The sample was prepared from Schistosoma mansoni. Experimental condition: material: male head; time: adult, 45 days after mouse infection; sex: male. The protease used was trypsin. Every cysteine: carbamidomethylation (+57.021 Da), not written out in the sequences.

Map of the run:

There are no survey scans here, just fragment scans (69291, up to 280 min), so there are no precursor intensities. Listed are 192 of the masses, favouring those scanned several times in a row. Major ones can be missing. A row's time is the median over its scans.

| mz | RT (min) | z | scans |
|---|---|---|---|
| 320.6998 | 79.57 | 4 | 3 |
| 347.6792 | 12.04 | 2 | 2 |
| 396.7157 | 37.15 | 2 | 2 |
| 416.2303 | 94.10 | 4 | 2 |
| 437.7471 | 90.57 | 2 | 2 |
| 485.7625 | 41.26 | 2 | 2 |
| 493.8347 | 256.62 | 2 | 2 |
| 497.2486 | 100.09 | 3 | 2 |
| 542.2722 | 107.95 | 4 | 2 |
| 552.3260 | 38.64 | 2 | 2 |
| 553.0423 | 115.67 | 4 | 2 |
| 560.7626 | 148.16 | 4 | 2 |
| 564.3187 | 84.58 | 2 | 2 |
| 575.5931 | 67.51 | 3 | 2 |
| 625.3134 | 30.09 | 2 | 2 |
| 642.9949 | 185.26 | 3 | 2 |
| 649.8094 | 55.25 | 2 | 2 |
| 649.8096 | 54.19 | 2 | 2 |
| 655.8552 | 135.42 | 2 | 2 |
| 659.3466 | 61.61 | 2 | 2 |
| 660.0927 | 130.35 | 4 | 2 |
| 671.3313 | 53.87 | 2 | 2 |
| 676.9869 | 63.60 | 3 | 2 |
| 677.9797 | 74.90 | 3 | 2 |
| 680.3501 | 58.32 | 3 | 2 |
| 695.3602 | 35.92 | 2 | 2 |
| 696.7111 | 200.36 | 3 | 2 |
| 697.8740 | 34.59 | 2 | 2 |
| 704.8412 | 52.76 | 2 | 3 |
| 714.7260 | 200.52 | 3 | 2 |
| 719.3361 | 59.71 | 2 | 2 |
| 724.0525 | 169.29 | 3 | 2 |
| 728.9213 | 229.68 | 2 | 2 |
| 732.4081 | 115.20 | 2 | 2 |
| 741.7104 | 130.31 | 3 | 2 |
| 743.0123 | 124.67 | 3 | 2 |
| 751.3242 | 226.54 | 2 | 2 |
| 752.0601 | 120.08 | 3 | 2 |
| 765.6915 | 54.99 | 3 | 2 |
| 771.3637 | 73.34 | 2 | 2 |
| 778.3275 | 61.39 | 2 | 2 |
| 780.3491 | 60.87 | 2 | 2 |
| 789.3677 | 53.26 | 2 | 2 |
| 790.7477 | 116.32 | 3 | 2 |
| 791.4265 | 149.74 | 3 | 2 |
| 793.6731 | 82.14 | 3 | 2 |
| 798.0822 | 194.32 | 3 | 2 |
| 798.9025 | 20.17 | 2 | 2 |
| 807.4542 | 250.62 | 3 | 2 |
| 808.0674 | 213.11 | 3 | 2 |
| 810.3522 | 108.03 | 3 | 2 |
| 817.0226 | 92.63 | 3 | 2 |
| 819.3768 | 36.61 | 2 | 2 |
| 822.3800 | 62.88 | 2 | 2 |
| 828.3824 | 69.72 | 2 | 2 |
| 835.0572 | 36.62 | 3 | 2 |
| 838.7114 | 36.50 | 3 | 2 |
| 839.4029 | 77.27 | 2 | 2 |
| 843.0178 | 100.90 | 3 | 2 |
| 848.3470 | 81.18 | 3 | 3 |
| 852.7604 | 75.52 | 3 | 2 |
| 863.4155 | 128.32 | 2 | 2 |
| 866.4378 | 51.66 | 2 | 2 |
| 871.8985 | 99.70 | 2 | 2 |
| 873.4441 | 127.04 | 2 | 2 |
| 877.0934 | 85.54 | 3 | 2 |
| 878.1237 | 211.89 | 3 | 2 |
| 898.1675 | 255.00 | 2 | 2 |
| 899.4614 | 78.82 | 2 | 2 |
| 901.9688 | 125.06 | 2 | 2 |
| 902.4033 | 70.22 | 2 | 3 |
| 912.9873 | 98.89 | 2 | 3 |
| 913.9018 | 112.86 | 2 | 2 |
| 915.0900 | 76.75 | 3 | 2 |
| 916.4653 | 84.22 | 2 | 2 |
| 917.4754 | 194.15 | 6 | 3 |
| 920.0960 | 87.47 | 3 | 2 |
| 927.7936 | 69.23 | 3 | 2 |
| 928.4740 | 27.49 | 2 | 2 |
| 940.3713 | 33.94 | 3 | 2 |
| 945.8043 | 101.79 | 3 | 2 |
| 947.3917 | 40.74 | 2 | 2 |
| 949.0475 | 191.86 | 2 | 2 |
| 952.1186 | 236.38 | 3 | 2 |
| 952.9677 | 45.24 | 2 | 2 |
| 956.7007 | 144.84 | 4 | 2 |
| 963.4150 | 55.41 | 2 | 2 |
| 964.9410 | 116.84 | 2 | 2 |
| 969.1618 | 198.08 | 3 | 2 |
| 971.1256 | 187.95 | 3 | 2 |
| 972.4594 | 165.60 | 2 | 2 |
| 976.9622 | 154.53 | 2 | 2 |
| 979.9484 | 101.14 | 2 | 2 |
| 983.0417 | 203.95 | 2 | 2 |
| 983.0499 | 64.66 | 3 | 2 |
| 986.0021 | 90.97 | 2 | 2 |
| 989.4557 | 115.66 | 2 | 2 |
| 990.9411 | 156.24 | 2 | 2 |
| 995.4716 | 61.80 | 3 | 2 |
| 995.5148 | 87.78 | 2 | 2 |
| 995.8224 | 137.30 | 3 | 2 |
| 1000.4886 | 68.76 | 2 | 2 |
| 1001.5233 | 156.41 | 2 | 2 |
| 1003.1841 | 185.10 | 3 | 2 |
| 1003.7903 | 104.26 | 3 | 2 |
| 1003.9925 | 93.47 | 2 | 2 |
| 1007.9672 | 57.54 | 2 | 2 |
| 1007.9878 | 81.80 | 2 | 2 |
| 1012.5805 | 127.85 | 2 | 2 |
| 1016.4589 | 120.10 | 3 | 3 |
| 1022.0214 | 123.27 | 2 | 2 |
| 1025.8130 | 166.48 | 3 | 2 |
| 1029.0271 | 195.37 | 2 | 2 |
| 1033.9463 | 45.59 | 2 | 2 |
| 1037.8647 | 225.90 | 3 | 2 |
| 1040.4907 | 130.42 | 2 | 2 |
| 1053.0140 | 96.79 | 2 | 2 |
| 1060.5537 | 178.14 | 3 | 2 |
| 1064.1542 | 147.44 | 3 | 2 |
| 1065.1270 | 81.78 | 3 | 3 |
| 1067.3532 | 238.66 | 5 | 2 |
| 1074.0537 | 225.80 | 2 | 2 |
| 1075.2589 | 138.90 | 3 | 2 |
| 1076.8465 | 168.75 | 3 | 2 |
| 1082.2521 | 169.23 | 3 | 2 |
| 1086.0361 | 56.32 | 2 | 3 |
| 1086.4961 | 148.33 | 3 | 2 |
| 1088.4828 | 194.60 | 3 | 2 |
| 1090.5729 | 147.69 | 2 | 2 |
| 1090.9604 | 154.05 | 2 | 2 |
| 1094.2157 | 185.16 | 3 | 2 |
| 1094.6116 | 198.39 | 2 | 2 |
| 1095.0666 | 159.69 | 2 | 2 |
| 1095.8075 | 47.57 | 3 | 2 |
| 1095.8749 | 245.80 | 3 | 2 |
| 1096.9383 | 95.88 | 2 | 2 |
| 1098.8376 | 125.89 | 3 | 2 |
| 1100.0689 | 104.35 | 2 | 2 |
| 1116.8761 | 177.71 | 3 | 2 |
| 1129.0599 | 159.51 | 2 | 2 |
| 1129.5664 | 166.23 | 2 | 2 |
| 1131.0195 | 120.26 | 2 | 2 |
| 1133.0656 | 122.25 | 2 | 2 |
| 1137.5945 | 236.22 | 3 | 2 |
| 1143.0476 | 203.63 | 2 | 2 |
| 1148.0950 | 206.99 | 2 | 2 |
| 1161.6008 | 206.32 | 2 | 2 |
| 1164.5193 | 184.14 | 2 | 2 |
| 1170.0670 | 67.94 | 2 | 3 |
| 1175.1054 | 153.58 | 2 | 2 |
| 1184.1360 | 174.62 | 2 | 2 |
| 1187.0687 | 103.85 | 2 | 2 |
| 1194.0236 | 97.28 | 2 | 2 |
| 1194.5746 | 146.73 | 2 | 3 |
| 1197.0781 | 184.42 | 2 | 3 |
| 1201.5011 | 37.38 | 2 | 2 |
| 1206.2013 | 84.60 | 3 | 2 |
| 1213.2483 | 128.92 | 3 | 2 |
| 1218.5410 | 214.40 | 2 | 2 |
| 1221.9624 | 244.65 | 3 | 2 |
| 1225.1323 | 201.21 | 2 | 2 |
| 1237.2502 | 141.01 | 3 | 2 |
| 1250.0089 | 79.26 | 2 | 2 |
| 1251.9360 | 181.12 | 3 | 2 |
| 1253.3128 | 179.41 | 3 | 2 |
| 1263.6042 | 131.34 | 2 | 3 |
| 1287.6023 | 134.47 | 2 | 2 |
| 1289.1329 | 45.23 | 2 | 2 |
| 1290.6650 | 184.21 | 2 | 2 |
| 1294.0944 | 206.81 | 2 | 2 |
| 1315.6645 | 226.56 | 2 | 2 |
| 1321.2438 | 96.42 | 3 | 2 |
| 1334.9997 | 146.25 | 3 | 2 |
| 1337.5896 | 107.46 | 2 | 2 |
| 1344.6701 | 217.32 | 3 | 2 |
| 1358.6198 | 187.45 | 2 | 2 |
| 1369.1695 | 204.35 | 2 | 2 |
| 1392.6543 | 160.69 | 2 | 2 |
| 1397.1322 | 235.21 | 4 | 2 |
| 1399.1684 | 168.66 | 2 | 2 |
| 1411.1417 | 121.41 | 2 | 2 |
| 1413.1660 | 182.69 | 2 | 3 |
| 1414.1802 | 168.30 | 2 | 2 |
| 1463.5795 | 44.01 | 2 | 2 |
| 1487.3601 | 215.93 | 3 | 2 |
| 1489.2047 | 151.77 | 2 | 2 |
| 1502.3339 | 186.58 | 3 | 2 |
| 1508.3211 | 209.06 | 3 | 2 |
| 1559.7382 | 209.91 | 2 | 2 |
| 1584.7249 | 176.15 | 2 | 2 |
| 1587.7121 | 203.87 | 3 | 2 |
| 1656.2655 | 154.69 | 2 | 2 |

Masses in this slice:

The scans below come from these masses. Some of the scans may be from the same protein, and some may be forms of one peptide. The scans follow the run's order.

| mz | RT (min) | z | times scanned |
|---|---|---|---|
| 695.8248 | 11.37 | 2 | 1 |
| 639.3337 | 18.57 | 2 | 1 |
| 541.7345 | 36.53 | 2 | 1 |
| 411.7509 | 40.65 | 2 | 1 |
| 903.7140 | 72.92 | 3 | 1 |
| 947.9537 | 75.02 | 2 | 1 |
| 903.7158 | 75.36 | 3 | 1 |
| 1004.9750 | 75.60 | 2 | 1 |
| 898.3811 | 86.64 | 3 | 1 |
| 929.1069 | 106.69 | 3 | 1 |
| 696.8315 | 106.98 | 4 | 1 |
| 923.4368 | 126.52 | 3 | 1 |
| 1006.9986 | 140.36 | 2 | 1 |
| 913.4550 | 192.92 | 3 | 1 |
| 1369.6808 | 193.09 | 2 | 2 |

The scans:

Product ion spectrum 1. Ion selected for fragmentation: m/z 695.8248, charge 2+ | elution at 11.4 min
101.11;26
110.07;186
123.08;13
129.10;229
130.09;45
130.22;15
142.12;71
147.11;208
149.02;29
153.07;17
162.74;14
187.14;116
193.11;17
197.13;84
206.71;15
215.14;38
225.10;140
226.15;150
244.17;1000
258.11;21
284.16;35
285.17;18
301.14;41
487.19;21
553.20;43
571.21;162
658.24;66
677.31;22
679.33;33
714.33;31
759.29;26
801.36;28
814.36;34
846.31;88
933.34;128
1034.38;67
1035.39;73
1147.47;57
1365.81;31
Interpreted peaks: 147.11 = y1 +K, 244.17 = y2 +P, 677.31 = y7, 814.36 = y8 +H, 215.14 = b2 +IT, 801.36 = b8, 1147.47 = b12, 129.10 = y1-18, 130.09 = y1-17, 226.15 = y2-18, 197.13 = b2-18, 284.16 = b3-18, 187.14 = a2, 225.10 = internal SH, 101.11 = K immonium, 110.07 = H immonium
Best match: ITSSTSHSSGSDPK - probable, 90%
Source protein: Putative heat shock protein (G4V8X9)

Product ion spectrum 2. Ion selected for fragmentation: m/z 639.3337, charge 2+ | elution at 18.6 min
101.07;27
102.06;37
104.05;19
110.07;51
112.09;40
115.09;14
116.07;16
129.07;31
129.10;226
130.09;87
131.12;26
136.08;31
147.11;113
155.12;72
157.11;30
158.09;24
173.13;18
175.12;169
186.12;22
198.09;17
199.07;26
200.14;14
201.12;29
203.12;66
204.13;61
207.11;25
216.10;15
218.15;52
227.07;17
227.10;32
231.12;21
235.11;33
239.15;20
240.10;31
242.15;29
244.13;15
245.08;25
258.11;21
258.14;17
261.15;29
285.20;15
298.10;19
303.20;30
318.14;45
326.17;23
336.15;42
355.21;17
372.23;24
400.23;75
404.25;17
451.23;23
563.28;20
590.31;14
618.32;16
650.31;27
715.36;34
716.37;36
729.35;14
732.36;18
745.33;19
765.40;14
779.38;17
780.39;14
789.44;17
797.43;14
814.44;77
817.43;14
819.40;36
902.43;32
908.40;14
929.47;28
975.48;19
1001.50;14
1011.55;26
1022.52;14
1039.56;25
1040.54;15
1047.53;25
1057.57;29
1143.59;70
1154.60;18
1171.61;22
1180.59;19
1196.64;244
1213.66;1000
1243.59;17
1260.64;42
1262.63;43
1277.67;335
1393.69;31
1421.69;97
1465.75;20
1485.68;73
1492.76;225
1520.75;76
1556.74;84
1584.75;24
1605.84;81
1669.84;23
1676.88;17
Interpreted peaks: 175.12 = y1 +R, 618.32 = y5, 285.20 = b2 +RK, 400.23 = b3 +D, 157.11 = y1-18, 158.09 = y1-17, 814.44 = y7-64, 929.47 = y8-64, 975.48 = y8-18, 797.43 = b7-64, 1039.56 = b9-64, 372.23 = a3, 1277.67 = precursor, 102.06 = E immonium, 104.05 = M immonium, 112.09 = R-17 immonium
Best match: RKDM[Oxidation]LSNLER - probable, 90%
Source protein: Putative heat shock protein (G4V8X9)

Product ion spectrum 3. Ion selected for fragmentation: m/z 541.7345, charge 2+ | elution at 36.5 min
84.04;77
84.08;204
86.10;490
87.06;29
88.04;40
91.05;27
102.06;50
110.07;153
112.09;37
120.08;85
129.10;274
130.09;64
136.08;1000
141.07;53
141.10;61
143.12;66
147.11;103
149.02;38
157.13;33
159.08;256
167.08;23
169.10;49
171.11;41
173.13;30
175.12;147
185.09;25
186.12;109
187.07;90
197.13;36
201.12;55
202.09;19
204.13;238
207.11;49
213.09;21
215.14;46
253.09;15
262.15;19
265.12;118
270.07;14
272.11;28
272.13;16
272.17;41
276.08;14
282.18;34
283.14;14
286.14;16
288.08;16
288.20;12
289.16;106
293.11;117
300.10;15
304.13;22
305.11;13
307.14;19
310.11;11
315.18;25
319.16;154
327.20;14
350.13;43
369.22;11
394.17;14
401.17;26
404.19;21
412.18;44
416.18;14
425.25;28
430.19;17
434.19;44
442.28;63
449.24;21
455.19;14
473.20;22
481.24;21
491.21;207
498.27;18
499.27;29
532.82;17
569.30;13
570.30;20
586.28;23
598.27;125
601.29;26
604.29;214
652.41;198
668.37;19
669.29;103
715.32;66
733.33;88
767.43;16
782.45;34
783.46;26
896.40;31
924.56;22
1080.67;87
Interpreted peaks: 147.11 = y1 +K, 204.13 = y2 +G, 319.16 = y3 +D, 434.19 = y4 +D, 491.21 = y5 +G, 604.29 = y6 +L, 733.33 = y7 +E, 896.40 = y8 +Y, 187.07 = b2 +DA, 350.13 = b3 +Y, 129.10 = y1-18, 130.09 = y1-17, 186.12 = y2-18, 416.18 = y4-18, 473.20 = y5-18, 586.28 = y6-18, 715.32 = y7-18, 88.04 = a1, 159.08 = a2, 143.12 = internal LG-28, 171.11 = internal LG, 265.12 = internal YE-28, 286.14 = internal LGD, 288.08 = internal GDD, 293.11 = internal YE, 401.17 = internal LGDD, 84.04 = E-18 immonium, 84.08 = K-17 immonium, 86.10 = L/I immonium, 102.06 = E immonium, 136.08 = Y immonium
Best match: DAYELGDDGK - secure, 99%
Source protein: Putative heat shock protein (G4V8X9)

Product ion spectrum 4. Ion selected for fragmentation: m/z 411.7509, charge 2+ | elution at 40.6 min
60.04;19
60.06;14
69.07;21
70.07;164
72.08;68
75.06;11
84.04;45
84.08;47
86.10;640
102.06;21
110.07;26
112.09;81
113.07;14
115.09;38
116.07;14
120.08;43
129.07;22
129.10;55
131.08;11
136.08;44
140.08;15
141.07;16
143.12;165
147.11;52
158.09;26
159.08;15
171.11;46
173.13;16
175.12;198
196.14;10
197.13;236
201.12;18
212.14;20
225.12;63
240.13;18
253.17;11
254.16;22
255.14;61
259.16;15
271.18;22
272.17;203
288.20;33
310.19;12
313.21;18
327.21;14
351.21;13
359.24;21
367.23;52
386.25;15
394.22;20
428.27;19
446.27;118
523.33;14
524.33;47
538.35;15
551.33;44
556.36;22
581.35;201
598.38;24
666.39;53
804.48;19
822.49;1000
Interpreted peaks: 175.12 = y1 +R, 272.17 = y2 +P, 428.27 = y3 +R, 598.38 = y5 +GI, 225.12 = b2 +[Gln->pyro-Glu]-QL, 551.33 = b5 +GIR, 158.09 = y1-17, 254.16 = y2-18, 255.14 = y2-17, 524.33 = y4-17, 581.35 = y5-17, 84.04 = a1, 197.13 = a2, 523.33 = a5, 822.49 = precursor, 143.12 = internal LG-28, 171.11 = internal LG, 327.21 = internal GIR, 70.07 = P immonium, 86.10 = L/I immonium, 112.09 = R-17 immonium
Best match: [Gln->pyro-Glu]-QLGIRPR - secure, 99%
Source protein: Putative heat shock protein (G4V8X9)

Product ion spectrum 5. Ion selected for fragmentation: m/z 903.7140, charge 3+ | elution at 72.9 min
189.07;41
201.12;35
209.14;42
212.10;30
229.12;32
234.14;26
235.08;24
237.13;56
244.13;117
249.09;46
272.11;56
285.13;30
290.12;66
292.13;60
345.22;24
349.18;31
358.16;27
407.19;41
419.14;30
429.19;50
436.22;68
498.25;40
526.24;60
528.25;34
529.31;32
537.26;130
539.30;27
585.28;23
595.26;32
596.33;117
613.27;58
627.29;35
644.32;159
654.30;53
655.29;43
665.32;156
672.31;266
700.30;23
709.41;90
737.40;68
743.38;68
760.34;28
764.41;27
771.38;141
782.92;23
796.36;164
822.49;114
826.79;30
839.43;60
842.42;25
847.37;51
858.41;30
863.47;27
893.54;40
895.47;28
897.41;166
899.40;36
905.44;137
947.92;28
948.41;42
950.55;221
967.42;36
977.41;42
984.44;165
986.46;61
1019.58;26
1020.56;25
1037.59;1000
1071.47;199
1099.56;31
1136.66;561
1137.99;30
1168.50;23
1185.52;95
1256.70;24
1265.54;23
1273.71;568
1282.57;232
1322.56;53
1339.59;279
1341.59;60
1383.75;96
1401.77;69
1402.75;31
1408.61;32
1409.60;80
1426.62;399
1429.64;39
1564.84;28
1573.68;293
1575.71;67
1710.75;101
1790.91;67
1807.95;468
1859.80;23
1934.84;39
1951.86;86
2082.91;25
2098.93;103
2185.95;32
Interpreted peaks: 349.18 = y3 +SSR, 436.22 = y4 +S, 537.26 = y5 +T, 665.32 = y6 +Q, 796.36 = y7 +M, 897.41 = y8 +T, 984.44 = y9 +S, 1071.47 = y10 +S, 1185.52 = y11 +N, 1282.57 = y12 +P, 1339.59 = y13 +G, 1426.62 = y14 +S, 1573.68 = y15 +F, 1710.75 = y16 +H, 899.40 = y17^2 +S, 947.92 = y18^2 +P, 1951.86 = y19 +G, 2098.93 = y20 +F, 2185.95 = y21 +S, 189.07 = b2 +MG, 290.12 = b3 +T, 967.42 = y9-17, 1168.50 = y11-17, 1265.54 = y12-17, 1322.56 = y13-17, 1408.61 = y14-18, 1409.60 = y14-17, 847.37 = y16-17^2, 1934.84 = y19-17, 272.11 = b3-18, 419.14 = b4-18, 292.13 = internal SFG, 429.19 = internal HFSG, 613.27 = internal PSHFSG
Best match: MGTM[Oxidation]SSFGPSHFSGPNSSTMQTSSSR - secure, 99%
Source protein: Putative heat shock protein (G4V8X9)

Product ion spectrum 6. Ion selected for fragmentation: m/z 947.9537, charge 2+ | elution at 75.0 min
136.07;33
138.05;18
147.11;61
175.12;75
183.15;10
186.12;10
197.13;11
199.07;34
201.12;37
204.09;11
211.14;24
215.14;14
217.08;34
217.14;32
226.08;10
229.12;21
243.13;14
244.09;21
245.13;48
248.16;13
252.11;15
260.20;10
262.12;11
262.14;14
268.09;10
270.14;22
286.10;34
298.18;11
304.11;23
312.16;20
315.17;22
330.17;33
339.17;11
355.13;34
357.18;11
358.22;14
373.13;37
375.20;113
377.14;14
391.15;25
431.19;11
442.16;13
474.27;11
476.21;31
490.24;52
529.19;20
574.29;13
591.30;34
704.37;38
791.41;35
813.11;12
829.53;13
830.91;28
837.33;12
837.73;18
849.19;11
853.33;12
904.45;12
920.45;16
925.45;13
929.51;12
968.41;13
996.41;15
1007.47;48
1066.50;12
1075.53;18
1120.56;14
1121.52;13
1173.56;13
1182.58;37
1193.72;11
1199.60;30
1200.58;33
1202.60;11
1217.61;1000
Interpreted peaks: 175.12 = y1 +R, 490.24 = y5, 704.37 = y7 +TI, 791.41 = y8 +S, 920.45 = y9 +E, 1007.47 = y10 +S, 1120.56 = y11 +L, 1217.61 = y12 +P, 391.15 = b4, 1199.60 = y12-18, 1200.58 = y12-17, 244.09 = b3-18, 373.13 = b4-18, 183.15 = internal IP-28, 197.13 = internal TI-18, 199.07 = internal SE-18, 201.12 = internal SI, 211.14 = internal IP, 215.14 = internal TI, 217.08 = internal SE, 286.10 = internal SSE-18, 298.18 = internal SIP, 304.11 = internal SSE, 312.16 = internal LSE-18, 315.17 = internal IGGS, 330.17 = internal LSE
Best match: SSSESSIPLSESTIGGSNR - secure, 98%
Source protein: Putative heat shock protein (G4V8X9)

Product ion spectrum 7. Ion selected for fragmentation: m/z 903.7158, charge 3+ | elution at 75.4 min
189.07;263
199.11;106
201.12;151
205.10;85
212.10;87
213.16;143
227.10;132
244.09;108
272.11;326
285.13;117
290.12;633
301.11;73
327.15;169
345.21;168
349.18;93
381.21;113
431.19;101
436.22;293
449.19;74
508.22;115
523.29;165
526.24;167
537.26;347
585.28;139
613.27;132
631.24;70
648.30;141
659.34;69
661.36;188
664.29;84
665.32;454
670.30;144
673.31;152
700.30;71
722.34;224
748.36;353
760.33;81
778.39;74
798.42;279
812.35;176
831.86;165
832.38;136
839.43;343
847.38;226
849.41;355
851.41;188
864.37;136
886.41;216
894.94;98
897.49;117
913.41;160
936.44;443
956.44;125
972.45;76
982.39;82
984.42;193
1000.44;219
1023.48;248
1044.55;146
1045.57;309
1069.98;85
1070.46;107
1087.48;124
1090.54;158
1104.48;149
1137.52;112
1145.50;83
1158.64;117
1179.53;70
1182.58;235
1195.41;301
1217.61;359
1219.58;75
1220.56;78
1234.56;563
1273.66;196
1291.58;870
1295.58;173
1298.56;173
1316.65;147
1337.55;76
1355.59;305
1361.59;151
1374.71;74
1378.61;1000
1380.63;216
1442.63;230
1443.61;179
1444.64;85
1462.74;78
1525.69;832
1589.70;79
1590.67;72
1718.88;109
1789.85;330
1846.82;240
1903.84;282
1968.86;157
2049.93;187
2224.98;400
The same precursor as scan 5, but 2 min later. A modification may sit on another residue here, which would move the fragments between the two sites. Shared peaks include that scan's b2, b3, y3, y4, y5 and y6.
Interpreted peaks: 349.18 = y3 +SSR, 436.22 = y4 +S, 537.26 = y5 +T, 665.32 = y6 +Q, 812.35 = y7 +M[Oxidation], 913.41 = y8 +T, 1000.44 = y9 +S, 1087.48 = y10 +S, 1298.56 = y12 +PN, 1355.59 = y13 +G, 1442.63 = y14 +S, 1589.70 = y15 +F, 984.42 = y19^2, 189.07 = b2 +MG, 290.12 = b3 +T, 648.30 = y6-17, 748.36 = y7-64, 849.41 = y8-64, 936.44 = y9-64, 1023.48 = y10-64, 1137.52 = y11-64, 1234.56 = y12-64, 1291.58 = y13-64, 1525.69 = y15-64, 2224.98 = y22-64, 272.11 = b3-18, 613.27 = internal PSHFSG
Best match: MGTMSSFGPSHFSGPNSSTM[Oxidation]QTSSSR - secure, 99%
Source protein: Putative heat shock protein (G4V8X9)

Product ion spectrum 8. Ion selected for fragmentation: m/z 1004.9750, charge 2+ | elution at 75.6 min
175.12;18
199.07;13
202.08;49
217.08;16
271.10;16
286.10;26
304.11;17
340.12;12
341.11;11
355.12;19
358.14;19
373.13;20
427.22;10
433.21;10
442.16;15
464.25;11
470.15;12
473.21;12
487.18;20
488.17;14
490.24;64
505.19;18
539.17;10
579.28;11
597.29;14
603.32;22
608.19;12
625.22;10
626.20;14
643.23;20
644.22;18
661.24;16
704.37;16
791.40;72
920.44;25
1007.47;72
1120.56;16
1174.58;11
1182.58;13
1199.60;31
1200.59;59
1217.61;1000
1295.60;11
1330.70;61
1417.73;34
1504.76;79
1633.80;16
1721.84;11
Against scan 6, this peptide measures about 114.04 Da heavier. The peaks in common include scan 6's y1, y5, y7, y8, y9, y10, y11 and y12. Moved by the same mass: that scan's b4 to 505.19 (b5 here).
Interpreted peaks: 175.12 = y1 +R, 433.21 = y4 +GSN, 490.24 = y5 +G, 603.32 = y6 +I, 704.37 = y7 +T, 791.40 = y8 +S, 920.44 = y9 +E, 1007.47 = y10 +S, 1120.56 = y11 +L, 1217.61 = y12 +P, 1330.70 = y13 +I, 1417.73 = y14 +S, 1504.76 = y15 +S, 1633.80 = y16 +E, 202.08 = b2 +NS, 505.19 = b5 +SSE, 473.21 = y5-17, 1199.60 = y12-18, 1200.59 = y12-17, 271.10 = b3-18, 358.14 = b4-18, 487.18 = b5-18, 661.24 = b7-18, 199.07 = internal SE-18, 217.08 = internal SE, 286.10 = internal SSE-18, 304.11 = internal SSE, 427.22 = internal PLSE
Best match: NSSSESSIPLSESTIGGSNR - secure, 99%
Source protein: Putative heat shock protein (G4V8X9)

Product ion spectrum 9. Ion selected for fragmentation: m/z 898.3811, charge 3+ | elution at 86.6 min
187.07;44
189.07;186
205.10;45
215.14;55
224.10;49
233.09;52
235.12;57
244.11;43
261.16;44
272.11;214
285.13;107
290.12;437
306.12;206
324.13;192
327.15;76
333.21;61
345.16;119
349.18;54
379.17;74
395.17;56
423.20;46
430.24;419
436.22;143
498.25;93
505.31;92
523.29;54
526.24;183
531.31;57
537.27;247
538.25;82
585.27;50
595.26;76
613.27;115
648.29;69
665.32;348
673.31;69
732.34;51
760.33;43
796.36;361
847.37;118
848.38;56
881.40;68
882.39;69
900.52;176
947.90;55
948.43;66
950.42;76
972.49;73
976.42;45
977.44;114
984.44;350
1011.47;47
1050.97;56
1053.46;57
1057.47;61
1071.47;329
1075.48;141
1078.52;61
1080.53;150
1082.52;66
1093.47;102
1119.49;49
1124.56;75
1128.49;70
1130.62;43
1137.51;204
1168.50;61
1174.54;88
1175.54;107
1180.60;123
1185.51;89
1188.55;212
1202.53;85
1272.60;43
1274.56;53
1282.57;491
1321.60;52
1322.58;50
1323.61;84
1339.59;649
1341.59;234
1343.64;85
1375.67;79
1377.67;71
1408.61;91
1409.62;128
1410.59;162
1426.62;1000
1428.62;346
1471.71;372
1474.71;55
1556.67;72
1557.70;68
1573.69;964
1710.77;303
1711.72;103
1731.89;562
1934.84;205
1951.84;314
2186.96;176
Against scan 5, the neutral mass is about 16.00 Da lighter. Shared peaks include that scan's y10, y11, y12, y13, y14, y15, y16 and y19.
Interpreted peaks: 349.18 = y3 +SSR, 436.22 = y4 +S, 537.27 = y5 +T, 665.32 = y6 +Q, 796.36 = y7 +M, 984.44 = y9 +ST, 1071.47 = y10 +S, 1185.51 = y11 +N, 1282.57 = y12 +P, 1339.59 = y13 +G, 1426.62 = y14 +S, 1573.69 = y15 +F, 1710.77 = y16 +H, 1951.84 = y19 +GPS, 976.42 = y19^2, 1093.47 = y21^2 +SF, 1202.53 = y23^2 +MS, 189.07 = b2 +MG, 290.12 = b3 +T, 648.29 = y6-17, 1053.46 = y10-18, 1168.50 = y11-17, 1322.58 = y13-17, 1408.61 = y14-18, 1556.67 = y15-17, 847.37 = y16-17^2, 1934.84 = y19-17, 1128.49 = y22-17^2, 272.11 = b3-18, 205.10 = internal TM-28, 233.09 = internal TM, 285.13 = internal HF, 379.17 = internal GPSH, 1409.62 = y14-18 13C
Best match: MGTMSSFGPSHFSGPNSSTMQTSSSR - secure, 99%
Source protein: Putative heat shock protein (G4V8X9)

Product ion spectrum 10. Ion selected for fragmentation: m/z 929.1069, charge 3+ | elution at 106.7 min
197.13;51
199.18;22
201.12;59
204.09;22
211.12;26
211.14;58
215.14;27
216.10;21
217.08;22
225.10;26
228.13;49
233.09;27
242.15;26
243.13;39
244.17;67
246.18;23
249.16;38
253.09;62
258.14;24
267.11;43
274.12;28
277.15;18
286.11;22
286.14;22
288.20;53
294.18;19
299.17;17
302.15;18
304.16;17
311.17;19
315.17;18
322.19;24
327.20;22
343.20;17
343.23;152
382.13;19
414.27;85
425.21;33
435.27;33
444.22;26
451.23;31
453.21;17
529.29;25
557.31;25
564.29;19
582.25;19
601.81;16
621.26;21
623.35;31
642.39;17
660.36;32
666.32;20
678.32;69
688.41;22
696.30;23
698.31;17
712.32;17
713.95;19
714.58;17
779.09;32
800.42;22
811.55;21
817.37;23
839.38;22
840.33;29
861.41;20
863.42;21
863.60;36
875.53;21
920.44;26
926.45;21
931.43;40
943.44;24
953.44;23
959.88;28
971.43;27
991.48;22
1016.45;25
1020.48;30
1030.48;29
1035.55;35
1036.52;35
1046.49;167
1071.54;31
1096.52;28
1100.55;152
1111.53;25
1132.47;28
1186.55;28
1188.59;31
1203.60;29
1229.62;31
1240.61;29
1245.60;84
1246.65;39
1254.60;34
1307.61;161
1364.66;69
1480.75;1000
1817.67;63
Interpreted peaks: 246.18 = y2 +VK, 343.23 = y3 +P, 414.27 = y4 +A, 529.29 = y5 +D, 642.39 = y6 +L, 201.12 = b2 +SI, 453.21 = b4 +DH, 582.25 = b5 +E, 696.30 = b6 +N, 971.43 = b8 +FQ, 1817.67 = b15, 425.21 = a4
Best match: SIDHENFQCHM[Oxidation]TEDGVLILDAPVK as its M+1 isotope - probable, 90%
Source protein: Putative heat shock protein (G4V8X9)

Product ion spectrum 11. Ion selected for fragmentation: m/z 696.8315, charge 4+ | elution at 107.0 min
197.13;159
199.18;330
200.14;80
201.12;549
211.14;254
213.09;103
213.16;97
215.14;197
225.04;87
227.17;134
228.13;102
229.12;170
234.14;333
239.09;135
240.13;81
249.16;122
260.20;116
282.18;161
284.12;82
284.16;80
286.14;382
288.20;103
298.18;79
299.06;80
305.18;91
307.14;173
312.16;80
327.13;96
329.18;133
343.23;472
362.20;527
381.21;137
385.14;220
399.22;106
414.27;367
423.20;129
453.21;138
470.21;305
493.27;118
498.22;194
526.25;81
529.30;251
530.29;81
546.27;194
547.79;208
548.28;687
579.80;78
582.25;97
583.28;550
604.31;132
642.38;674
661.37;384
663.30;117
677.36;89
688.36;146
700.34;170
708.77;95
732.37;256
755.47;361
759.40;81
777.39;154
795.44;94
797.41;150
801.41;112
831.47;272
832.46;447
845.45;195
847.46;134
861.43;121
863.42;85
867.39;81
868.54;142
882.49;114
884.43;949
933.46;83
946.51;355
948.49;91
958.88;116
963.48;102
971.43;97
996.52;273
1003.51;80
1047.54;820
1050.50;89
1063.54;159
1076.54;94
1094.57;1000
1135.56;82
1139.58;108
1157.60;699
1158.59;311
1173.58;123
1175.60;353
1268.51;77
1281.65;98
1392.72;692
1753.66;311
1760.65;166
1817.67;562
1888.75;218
Interpreted peaks: 343.23 = y3 +PVK, 414.27 = y4 +A, 529.30 = y5 +D, 642.38 = y6 +L, 755.47 = y7 +I, 868.54 = y8 +L, 201.12 = b2 +SI, 453.21 = b4 +DH, 582.25 = b5 +E, 971.43 = b8 +NFQ, 1268.51 = b10 +CH, 1760.65 = b14, 1817.67 = b15 +G, 958.88 = b16^2 +V
Best match: SIDHENFQCHM[Oxidation]TEDGVLILDAPVK - secure, 99%
Source protein: Putative heat shock protein (G4V8X9)

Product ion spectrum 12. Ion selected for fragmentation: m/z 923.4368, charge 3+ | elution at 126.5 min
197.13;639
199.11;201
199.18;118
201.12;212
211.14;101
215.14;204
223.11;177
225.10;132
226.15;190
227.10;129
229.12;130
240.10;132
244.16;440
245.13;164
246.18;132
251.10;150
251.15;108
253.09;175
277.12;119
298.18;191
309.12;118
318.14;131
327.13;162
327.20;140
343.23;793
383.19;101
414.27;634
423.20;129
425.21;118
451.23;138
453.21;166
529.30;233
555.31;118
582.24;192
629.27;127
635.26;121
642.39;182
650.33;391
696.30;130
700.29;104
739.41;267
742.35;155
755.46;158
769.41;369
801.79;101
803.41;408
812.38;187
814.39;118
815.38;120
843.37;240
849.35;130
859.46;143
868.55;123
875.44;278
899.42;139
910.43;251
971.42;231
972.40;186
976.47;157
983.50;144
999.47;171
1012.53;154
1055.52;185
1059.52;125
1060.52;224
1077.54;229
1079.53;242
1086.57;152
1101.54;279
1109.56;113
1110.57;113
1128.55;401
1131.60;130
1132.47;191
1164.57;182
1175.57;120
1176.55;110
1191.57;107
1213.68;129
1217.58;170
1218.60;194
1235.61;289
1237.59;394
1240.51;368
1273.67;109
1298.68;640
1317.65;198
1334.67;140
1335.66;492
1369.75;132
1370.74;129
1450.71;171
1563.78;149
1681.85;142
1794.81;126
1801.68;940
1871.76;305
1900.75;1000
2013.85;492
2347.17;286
Against scan 11, this peptide measures about 16.01 Da lighter. Recurring here: that scan's b5, b8, y3, y4, y5, y6, y7 and y8. Moved by the same mass: that scan's b15 to 1801.68.
Interpreted peaks: 246.18 = y2 +VK, 343.23 = y3 +P, 414.27 = y4 +A, 529.30 = y5 +D, 642.39 = y6 +L, 755.46 = y7 +I, 868.55 = y8 +L, 1369.75 = y13, 201.12 = b2 +SI, 453.21 = b4 +DH, 582.24 = b5 +E, 696.30 = b6 +N, 843.37 = b7 +F, 971.42 = b8 +Q, 700.29 = b11^2 +CHM, 1801.68 = b15, 1900.75 = b16 +V, 2013.85 = b17 +L, 425.21 = a4, 383.19 = internal DAPV
Best match: SIDHENFQCHMTEDGVLILDAPVK - secure, 99%
Source protein: Putative heat shock protein (G4V8X9)

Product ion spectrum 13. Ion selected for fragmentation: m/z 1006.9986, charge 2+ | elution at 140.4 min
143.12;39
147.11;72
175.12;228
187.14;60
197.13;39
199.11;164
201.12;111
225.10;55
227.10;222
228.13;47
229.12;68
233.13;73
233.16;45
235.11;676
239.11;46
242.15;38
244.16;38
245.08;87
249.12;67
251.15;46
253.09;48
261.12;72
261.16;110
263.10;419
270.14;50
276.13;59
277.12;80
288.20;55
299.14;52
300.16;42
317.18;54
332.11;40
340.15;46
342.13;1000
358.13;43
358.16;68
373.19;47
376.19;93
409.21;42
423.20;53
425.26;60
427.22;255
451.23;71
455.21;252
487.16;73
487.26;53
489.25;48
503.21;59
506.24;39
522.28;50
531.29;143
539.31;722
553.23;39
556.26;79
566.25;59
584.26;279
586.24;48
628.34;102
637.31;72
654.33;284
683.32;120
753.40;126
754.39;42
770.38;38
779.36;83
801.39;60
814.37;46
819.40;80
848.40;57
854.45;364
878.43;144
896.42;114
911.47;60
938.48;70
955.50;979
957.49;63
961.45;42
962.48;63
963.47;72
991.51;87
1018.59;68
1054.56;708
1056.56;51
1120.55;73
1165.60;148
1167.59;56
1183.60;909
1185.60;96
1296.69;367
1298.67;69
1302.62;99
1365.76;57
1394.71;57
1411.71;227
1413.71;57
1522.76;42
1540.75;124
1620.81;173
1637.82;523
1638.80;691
Interpreted peaks: 175.12 = y1 +R, 288.20 = y2 +L, 425.26 = y3 +H, 539.31 = y4 +N, 654.33 = y5 +D, 753.40 = y6 +V, 854.45 = y7 +T, 955.50 = y8 +T, 1054.56 = y9 +V, 1183.60 = y10 +E, 1296.69 = y11 +I, 1411.71 = y12 +D, 1540.75 = y13 +E, 1637.82 = y14 +P, 819.40 = y14^2, 263.10 = b2 +DF, 376.19 = b3 +L, 522.28 = y4-17, 637.31 = y5-17, 938.48 = y8-17, 1165.60 = y10-18, 1394.71 = y12-17, 1522.76 = y13-18, 235.11 = a2, 199.11 = internal PE-28, 201.12 = internal VT, 227.10 = internal PE, 229.12 = internal DI, 245.08 = internal ED, 251.15 = internal HL, 340.15 = internal EDI-18, 342.13 = internal PED, 358.16 = internal EDI, 455.21 = internal LPED, 584.26 = internal PEDIE, 683.32 = internal PEDIEV
Best match: DFLPEDIEVTTVDNHLR - secure, 99%
Source protein: Putative heat shock protein (G4V8X9)

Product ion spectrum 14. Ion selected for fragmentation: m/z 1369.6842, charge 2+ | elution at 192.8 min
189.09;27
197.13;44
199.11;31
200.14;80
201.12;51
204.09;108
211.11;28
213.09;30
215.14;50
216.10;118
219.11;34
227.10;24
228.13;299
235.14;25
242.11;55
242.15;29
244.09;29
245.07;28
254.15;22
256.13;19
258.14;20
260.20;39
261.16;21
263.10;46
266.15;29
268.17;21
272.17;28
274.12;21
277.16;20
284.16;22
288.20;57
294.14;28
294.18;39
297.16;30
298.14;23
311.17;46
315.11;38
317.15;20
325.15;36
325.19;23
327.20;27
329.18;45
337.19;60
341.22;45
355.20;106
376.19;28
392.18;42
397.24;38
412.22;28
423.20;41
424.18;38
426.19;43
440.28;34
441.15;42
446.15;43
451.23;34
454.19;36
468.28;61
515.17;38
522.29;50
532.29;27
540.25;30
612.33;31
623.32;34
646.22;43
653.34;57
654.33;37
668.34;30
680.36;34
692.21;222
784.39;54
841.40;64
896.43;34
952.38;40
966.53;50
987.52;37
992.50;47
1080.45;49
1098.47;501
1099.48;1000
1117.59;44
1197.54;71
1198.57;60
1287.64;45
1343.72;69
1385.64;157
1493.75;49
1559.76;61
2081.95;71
Interpreted peaks: 260.20 = y2 +LK, 522.29 = y4 +DF, 653.34 = y5 +M, 784.39 = y6 +M, 841.40 = y7 +G, 1098.47 = y9 +PC, 1197.54 = y10 +V, 1385.64 = y12 +TS, 228.13 = b2 +IN, 341.22 = b3 +L, 1080.45 = y9-18, 211.11 = b2-17, 200.14 = a2, 242.11 = internal PGS, 256.13 = internal TPG, 258.14 = internal GSL, 266.15 = internal SVP-18, 284.16 = internal SVP, 311.17 = internal NLT-18, 315.11 = internal PCG, 317.15 = internal TNT, 329.18 = internal NLT, 355.20 = internal PGSL, 376.19 = internal DFL, 446.15 = internal PCGM, 468.28 = internal PGSLI
Best match: INLTNTPGSLITQTSVPCGMMDFLK - probable, 90%
Source protein: Putative heat shock protein (G4V8X9)

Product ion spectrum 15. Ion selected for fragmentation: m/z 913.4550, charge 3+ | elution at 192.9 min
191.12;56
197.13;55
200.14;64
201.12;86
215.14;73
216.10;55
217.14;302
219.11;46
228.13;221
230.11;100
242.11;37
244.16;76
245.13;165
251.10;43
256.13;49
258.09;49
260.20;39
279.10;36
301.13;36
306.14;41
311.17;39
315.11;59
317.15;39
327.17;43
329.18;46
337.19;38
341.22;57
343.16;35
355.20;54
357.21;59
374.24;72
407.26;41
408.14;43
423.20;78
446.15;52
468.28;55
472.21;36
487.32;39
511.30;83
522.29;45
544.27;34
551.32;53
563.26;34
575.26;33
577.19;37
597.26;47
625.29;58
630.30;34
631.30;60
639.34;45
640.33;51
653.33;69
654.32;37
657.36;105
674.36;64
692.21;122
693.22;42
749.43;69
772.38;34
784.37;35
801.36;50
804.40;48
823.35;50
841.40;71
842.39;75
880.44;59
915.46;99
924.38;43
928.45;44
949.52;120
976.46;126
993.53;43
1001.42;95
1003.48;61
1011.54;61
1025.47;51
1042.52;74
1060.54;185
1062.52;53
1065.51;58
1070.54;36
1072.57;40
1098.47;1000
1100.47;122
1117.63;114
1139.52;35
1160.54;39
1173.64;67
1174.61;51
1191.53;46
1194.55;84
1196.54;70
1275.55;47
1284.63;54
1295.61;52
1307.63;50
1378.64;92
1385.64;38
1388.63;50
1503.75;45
Same neutral mass as scan 14, in a different charge state and at about the same time. The peaks in common include that scan's b3, y2, y4, y5, y6, y7, y9 and y12.
Interpreted peaks: 260.20 = y2 +LK, 407.26 = y3 +F, 522.29 = y4 +D, 653.33 = y5 +M, 327.17 = y5^2, 784.37 = y6 +M, 841.40 = y7 +G, 1001.42 = y8 +C, 1098.47 = y9 +P, 1385.64 = y12 +TSV, 228.13 = b2 +IN, 341.22 = b3 +L, 657.36 = b6 +TNT, 1011.54 = b10, 639.34 = b6-18, 640.33 = b6-17, 880.44 = b9-18, 993.53 = b10-18, 200.14 = a2, 242.11 = internal PGS, 256.13 = internal TPG, 311.17 = internal NLT-18, 315.11 = internal PCG, 317.15 = internal TNT, 329.18 = internal NLT, 343.16 = internal TPGS, 355.20 = internal PGSL, 446.15 = internal PCGM, 468.28 = internal PGSLI, 577.19 = internal PCGMM
Best match: INLTNTPGSLITQTSVPCGMMDFLK - secure, 99%
Source protein: Putative heat shock protein (G4V8X9)
Another precursor seems to contribute: FASYLEQHYGVTINPASLFDIQVK, 3+, precursor 914.13. Ions: 219.11 = b2, 306.14 = b3, 374.24 = y3, 487.32 = y4, 1139.52 = b9, 1196.54 = b10

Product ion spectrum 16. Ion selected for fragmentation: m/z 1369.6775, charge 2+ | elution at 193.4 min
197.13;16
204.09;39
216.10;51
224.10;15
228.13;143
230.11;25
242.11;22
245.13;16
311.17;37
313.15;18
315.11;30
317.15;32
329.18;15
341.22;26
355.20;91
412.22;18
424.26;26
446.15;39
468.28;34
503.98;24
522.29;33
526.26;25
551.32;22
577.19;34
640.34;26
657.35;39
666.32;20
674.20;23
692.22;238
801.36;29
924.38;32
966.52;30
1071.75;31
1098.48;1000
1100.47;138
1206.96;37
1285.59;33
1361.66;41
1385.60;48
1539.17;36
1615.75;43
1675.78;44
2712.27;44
Same neutral mass as scan 15, in a different charge state and at about the same time. Recurring here: that scan's b2, b3, b6, y4 and y9.
Interpreted peaks: 522.29 = y4, 1098.48 = y9, 1385.60 = y12 +TSV, 228.13 = b2 +IN, 341.22 = b3 +L, 657.35 = b6 +TNT, 424.26 = b4-18, 640.34 = b6-17, 197.13 = internal VP, 216.10 = internal TN, 224.10 = internal PGS-18, 230.11 = internal TQ, 242.11 = internal PGS, 311.17 = internal NLT-18, 313.15 = internal NTP, 315.11 = internal PCG, 317.15 = internal TNT, 329.18 = internal NLT, 355.20 = internal PGSL, 446.15 = internal PCGM, 468.28 = internal PGSLI, 577.19 = internal PCGMM, 692.22 = internal PCGMMD
Best match: INLTNTPGSLITQTSVPCGMMDFLK - probable, 90%
Source protein: Putative heat shock protein (G4V8X9)

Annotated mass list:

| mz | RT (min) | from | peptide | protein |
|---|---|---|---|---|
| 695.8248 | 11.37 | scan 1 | ITSSTSHSSGSDPK | Putative heat shock protein (G4V8X9) |
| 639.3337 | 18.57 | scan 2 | RKDM[Oxidation]LSNLER | Putative heat shock protein (G4V8X9) |
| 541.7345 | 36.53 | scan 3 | DAYELGDDGK | Putative heat shock protein (G4V8X9) |
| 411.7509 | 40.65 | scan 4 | [Gln->pyro-Glu]-QLGIRPR | Putative heat shock protein (G4V8X9) |
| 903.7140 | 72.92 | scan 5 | MGTM[Oxidation]SSFGPSHFSGPNSSTMQTSSSR | Putative heat shock protein (G4V8X9) |
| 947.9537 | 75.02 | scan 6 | SSSESSIPLSESTIGGSNR | Putative heat shock protein (G4V8X9) |
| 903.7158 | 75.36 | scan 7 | MGTMSSFGPSHFSGPNSSTM[Oxidation]QTSSSR | Putative heat shock protein (G4V8X9) |
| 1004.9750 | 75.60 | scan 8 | NSSSESSIPLSESTIGGSNR | Putative heat shock protein (G4V8X9) |
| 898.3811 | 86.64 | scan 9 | MGTMSSFGPSHFSGPNSSTMQTSSSR | Putative heat shock protein (G4V8X9) |
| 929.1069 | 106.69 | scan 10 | SIDHENFQCHM[Oxidation]TEDGVLILDAPVK as its M+1 isotope | Putative heat shock protein (G4V8X9) |
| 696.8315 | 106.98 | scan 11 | SIDHENFQCHM[Oxidation]TEDGVLILDAPVK | Putative heat shock protein (G4V8X9) |
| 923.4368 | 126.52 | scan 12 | SIDHENFQCHMTEDGVLILDAPVK | Putative heat shock protein (G4V8X9) |
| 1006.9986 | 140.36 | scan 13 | DFLPEDIEVTTVDNHLR | Putative heat shock protein (G4V8X9) |
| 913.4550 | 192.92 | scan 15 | INLTNTPGSLITQTSVPCGMMDFLK | Putative heat shock protein (G4V8X9) |
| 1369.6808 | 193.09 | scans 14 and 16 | INLTNTPGSLITQTSVPCGMMDFLK | Putative heat shock protein (G4V8X9) |

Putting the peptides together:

- Scans 1, 2, 3, 4, 5, 6, 7, 8, 9, 10, 11, 12, 13, 14, 15 and 16: 10 peptides of Putative heat shock protein (G4V8X9). These scans cover residues 23-32, 45-64, 139-178, 221-255, 266-282, 309-332 and 346-352 of its 467 residues.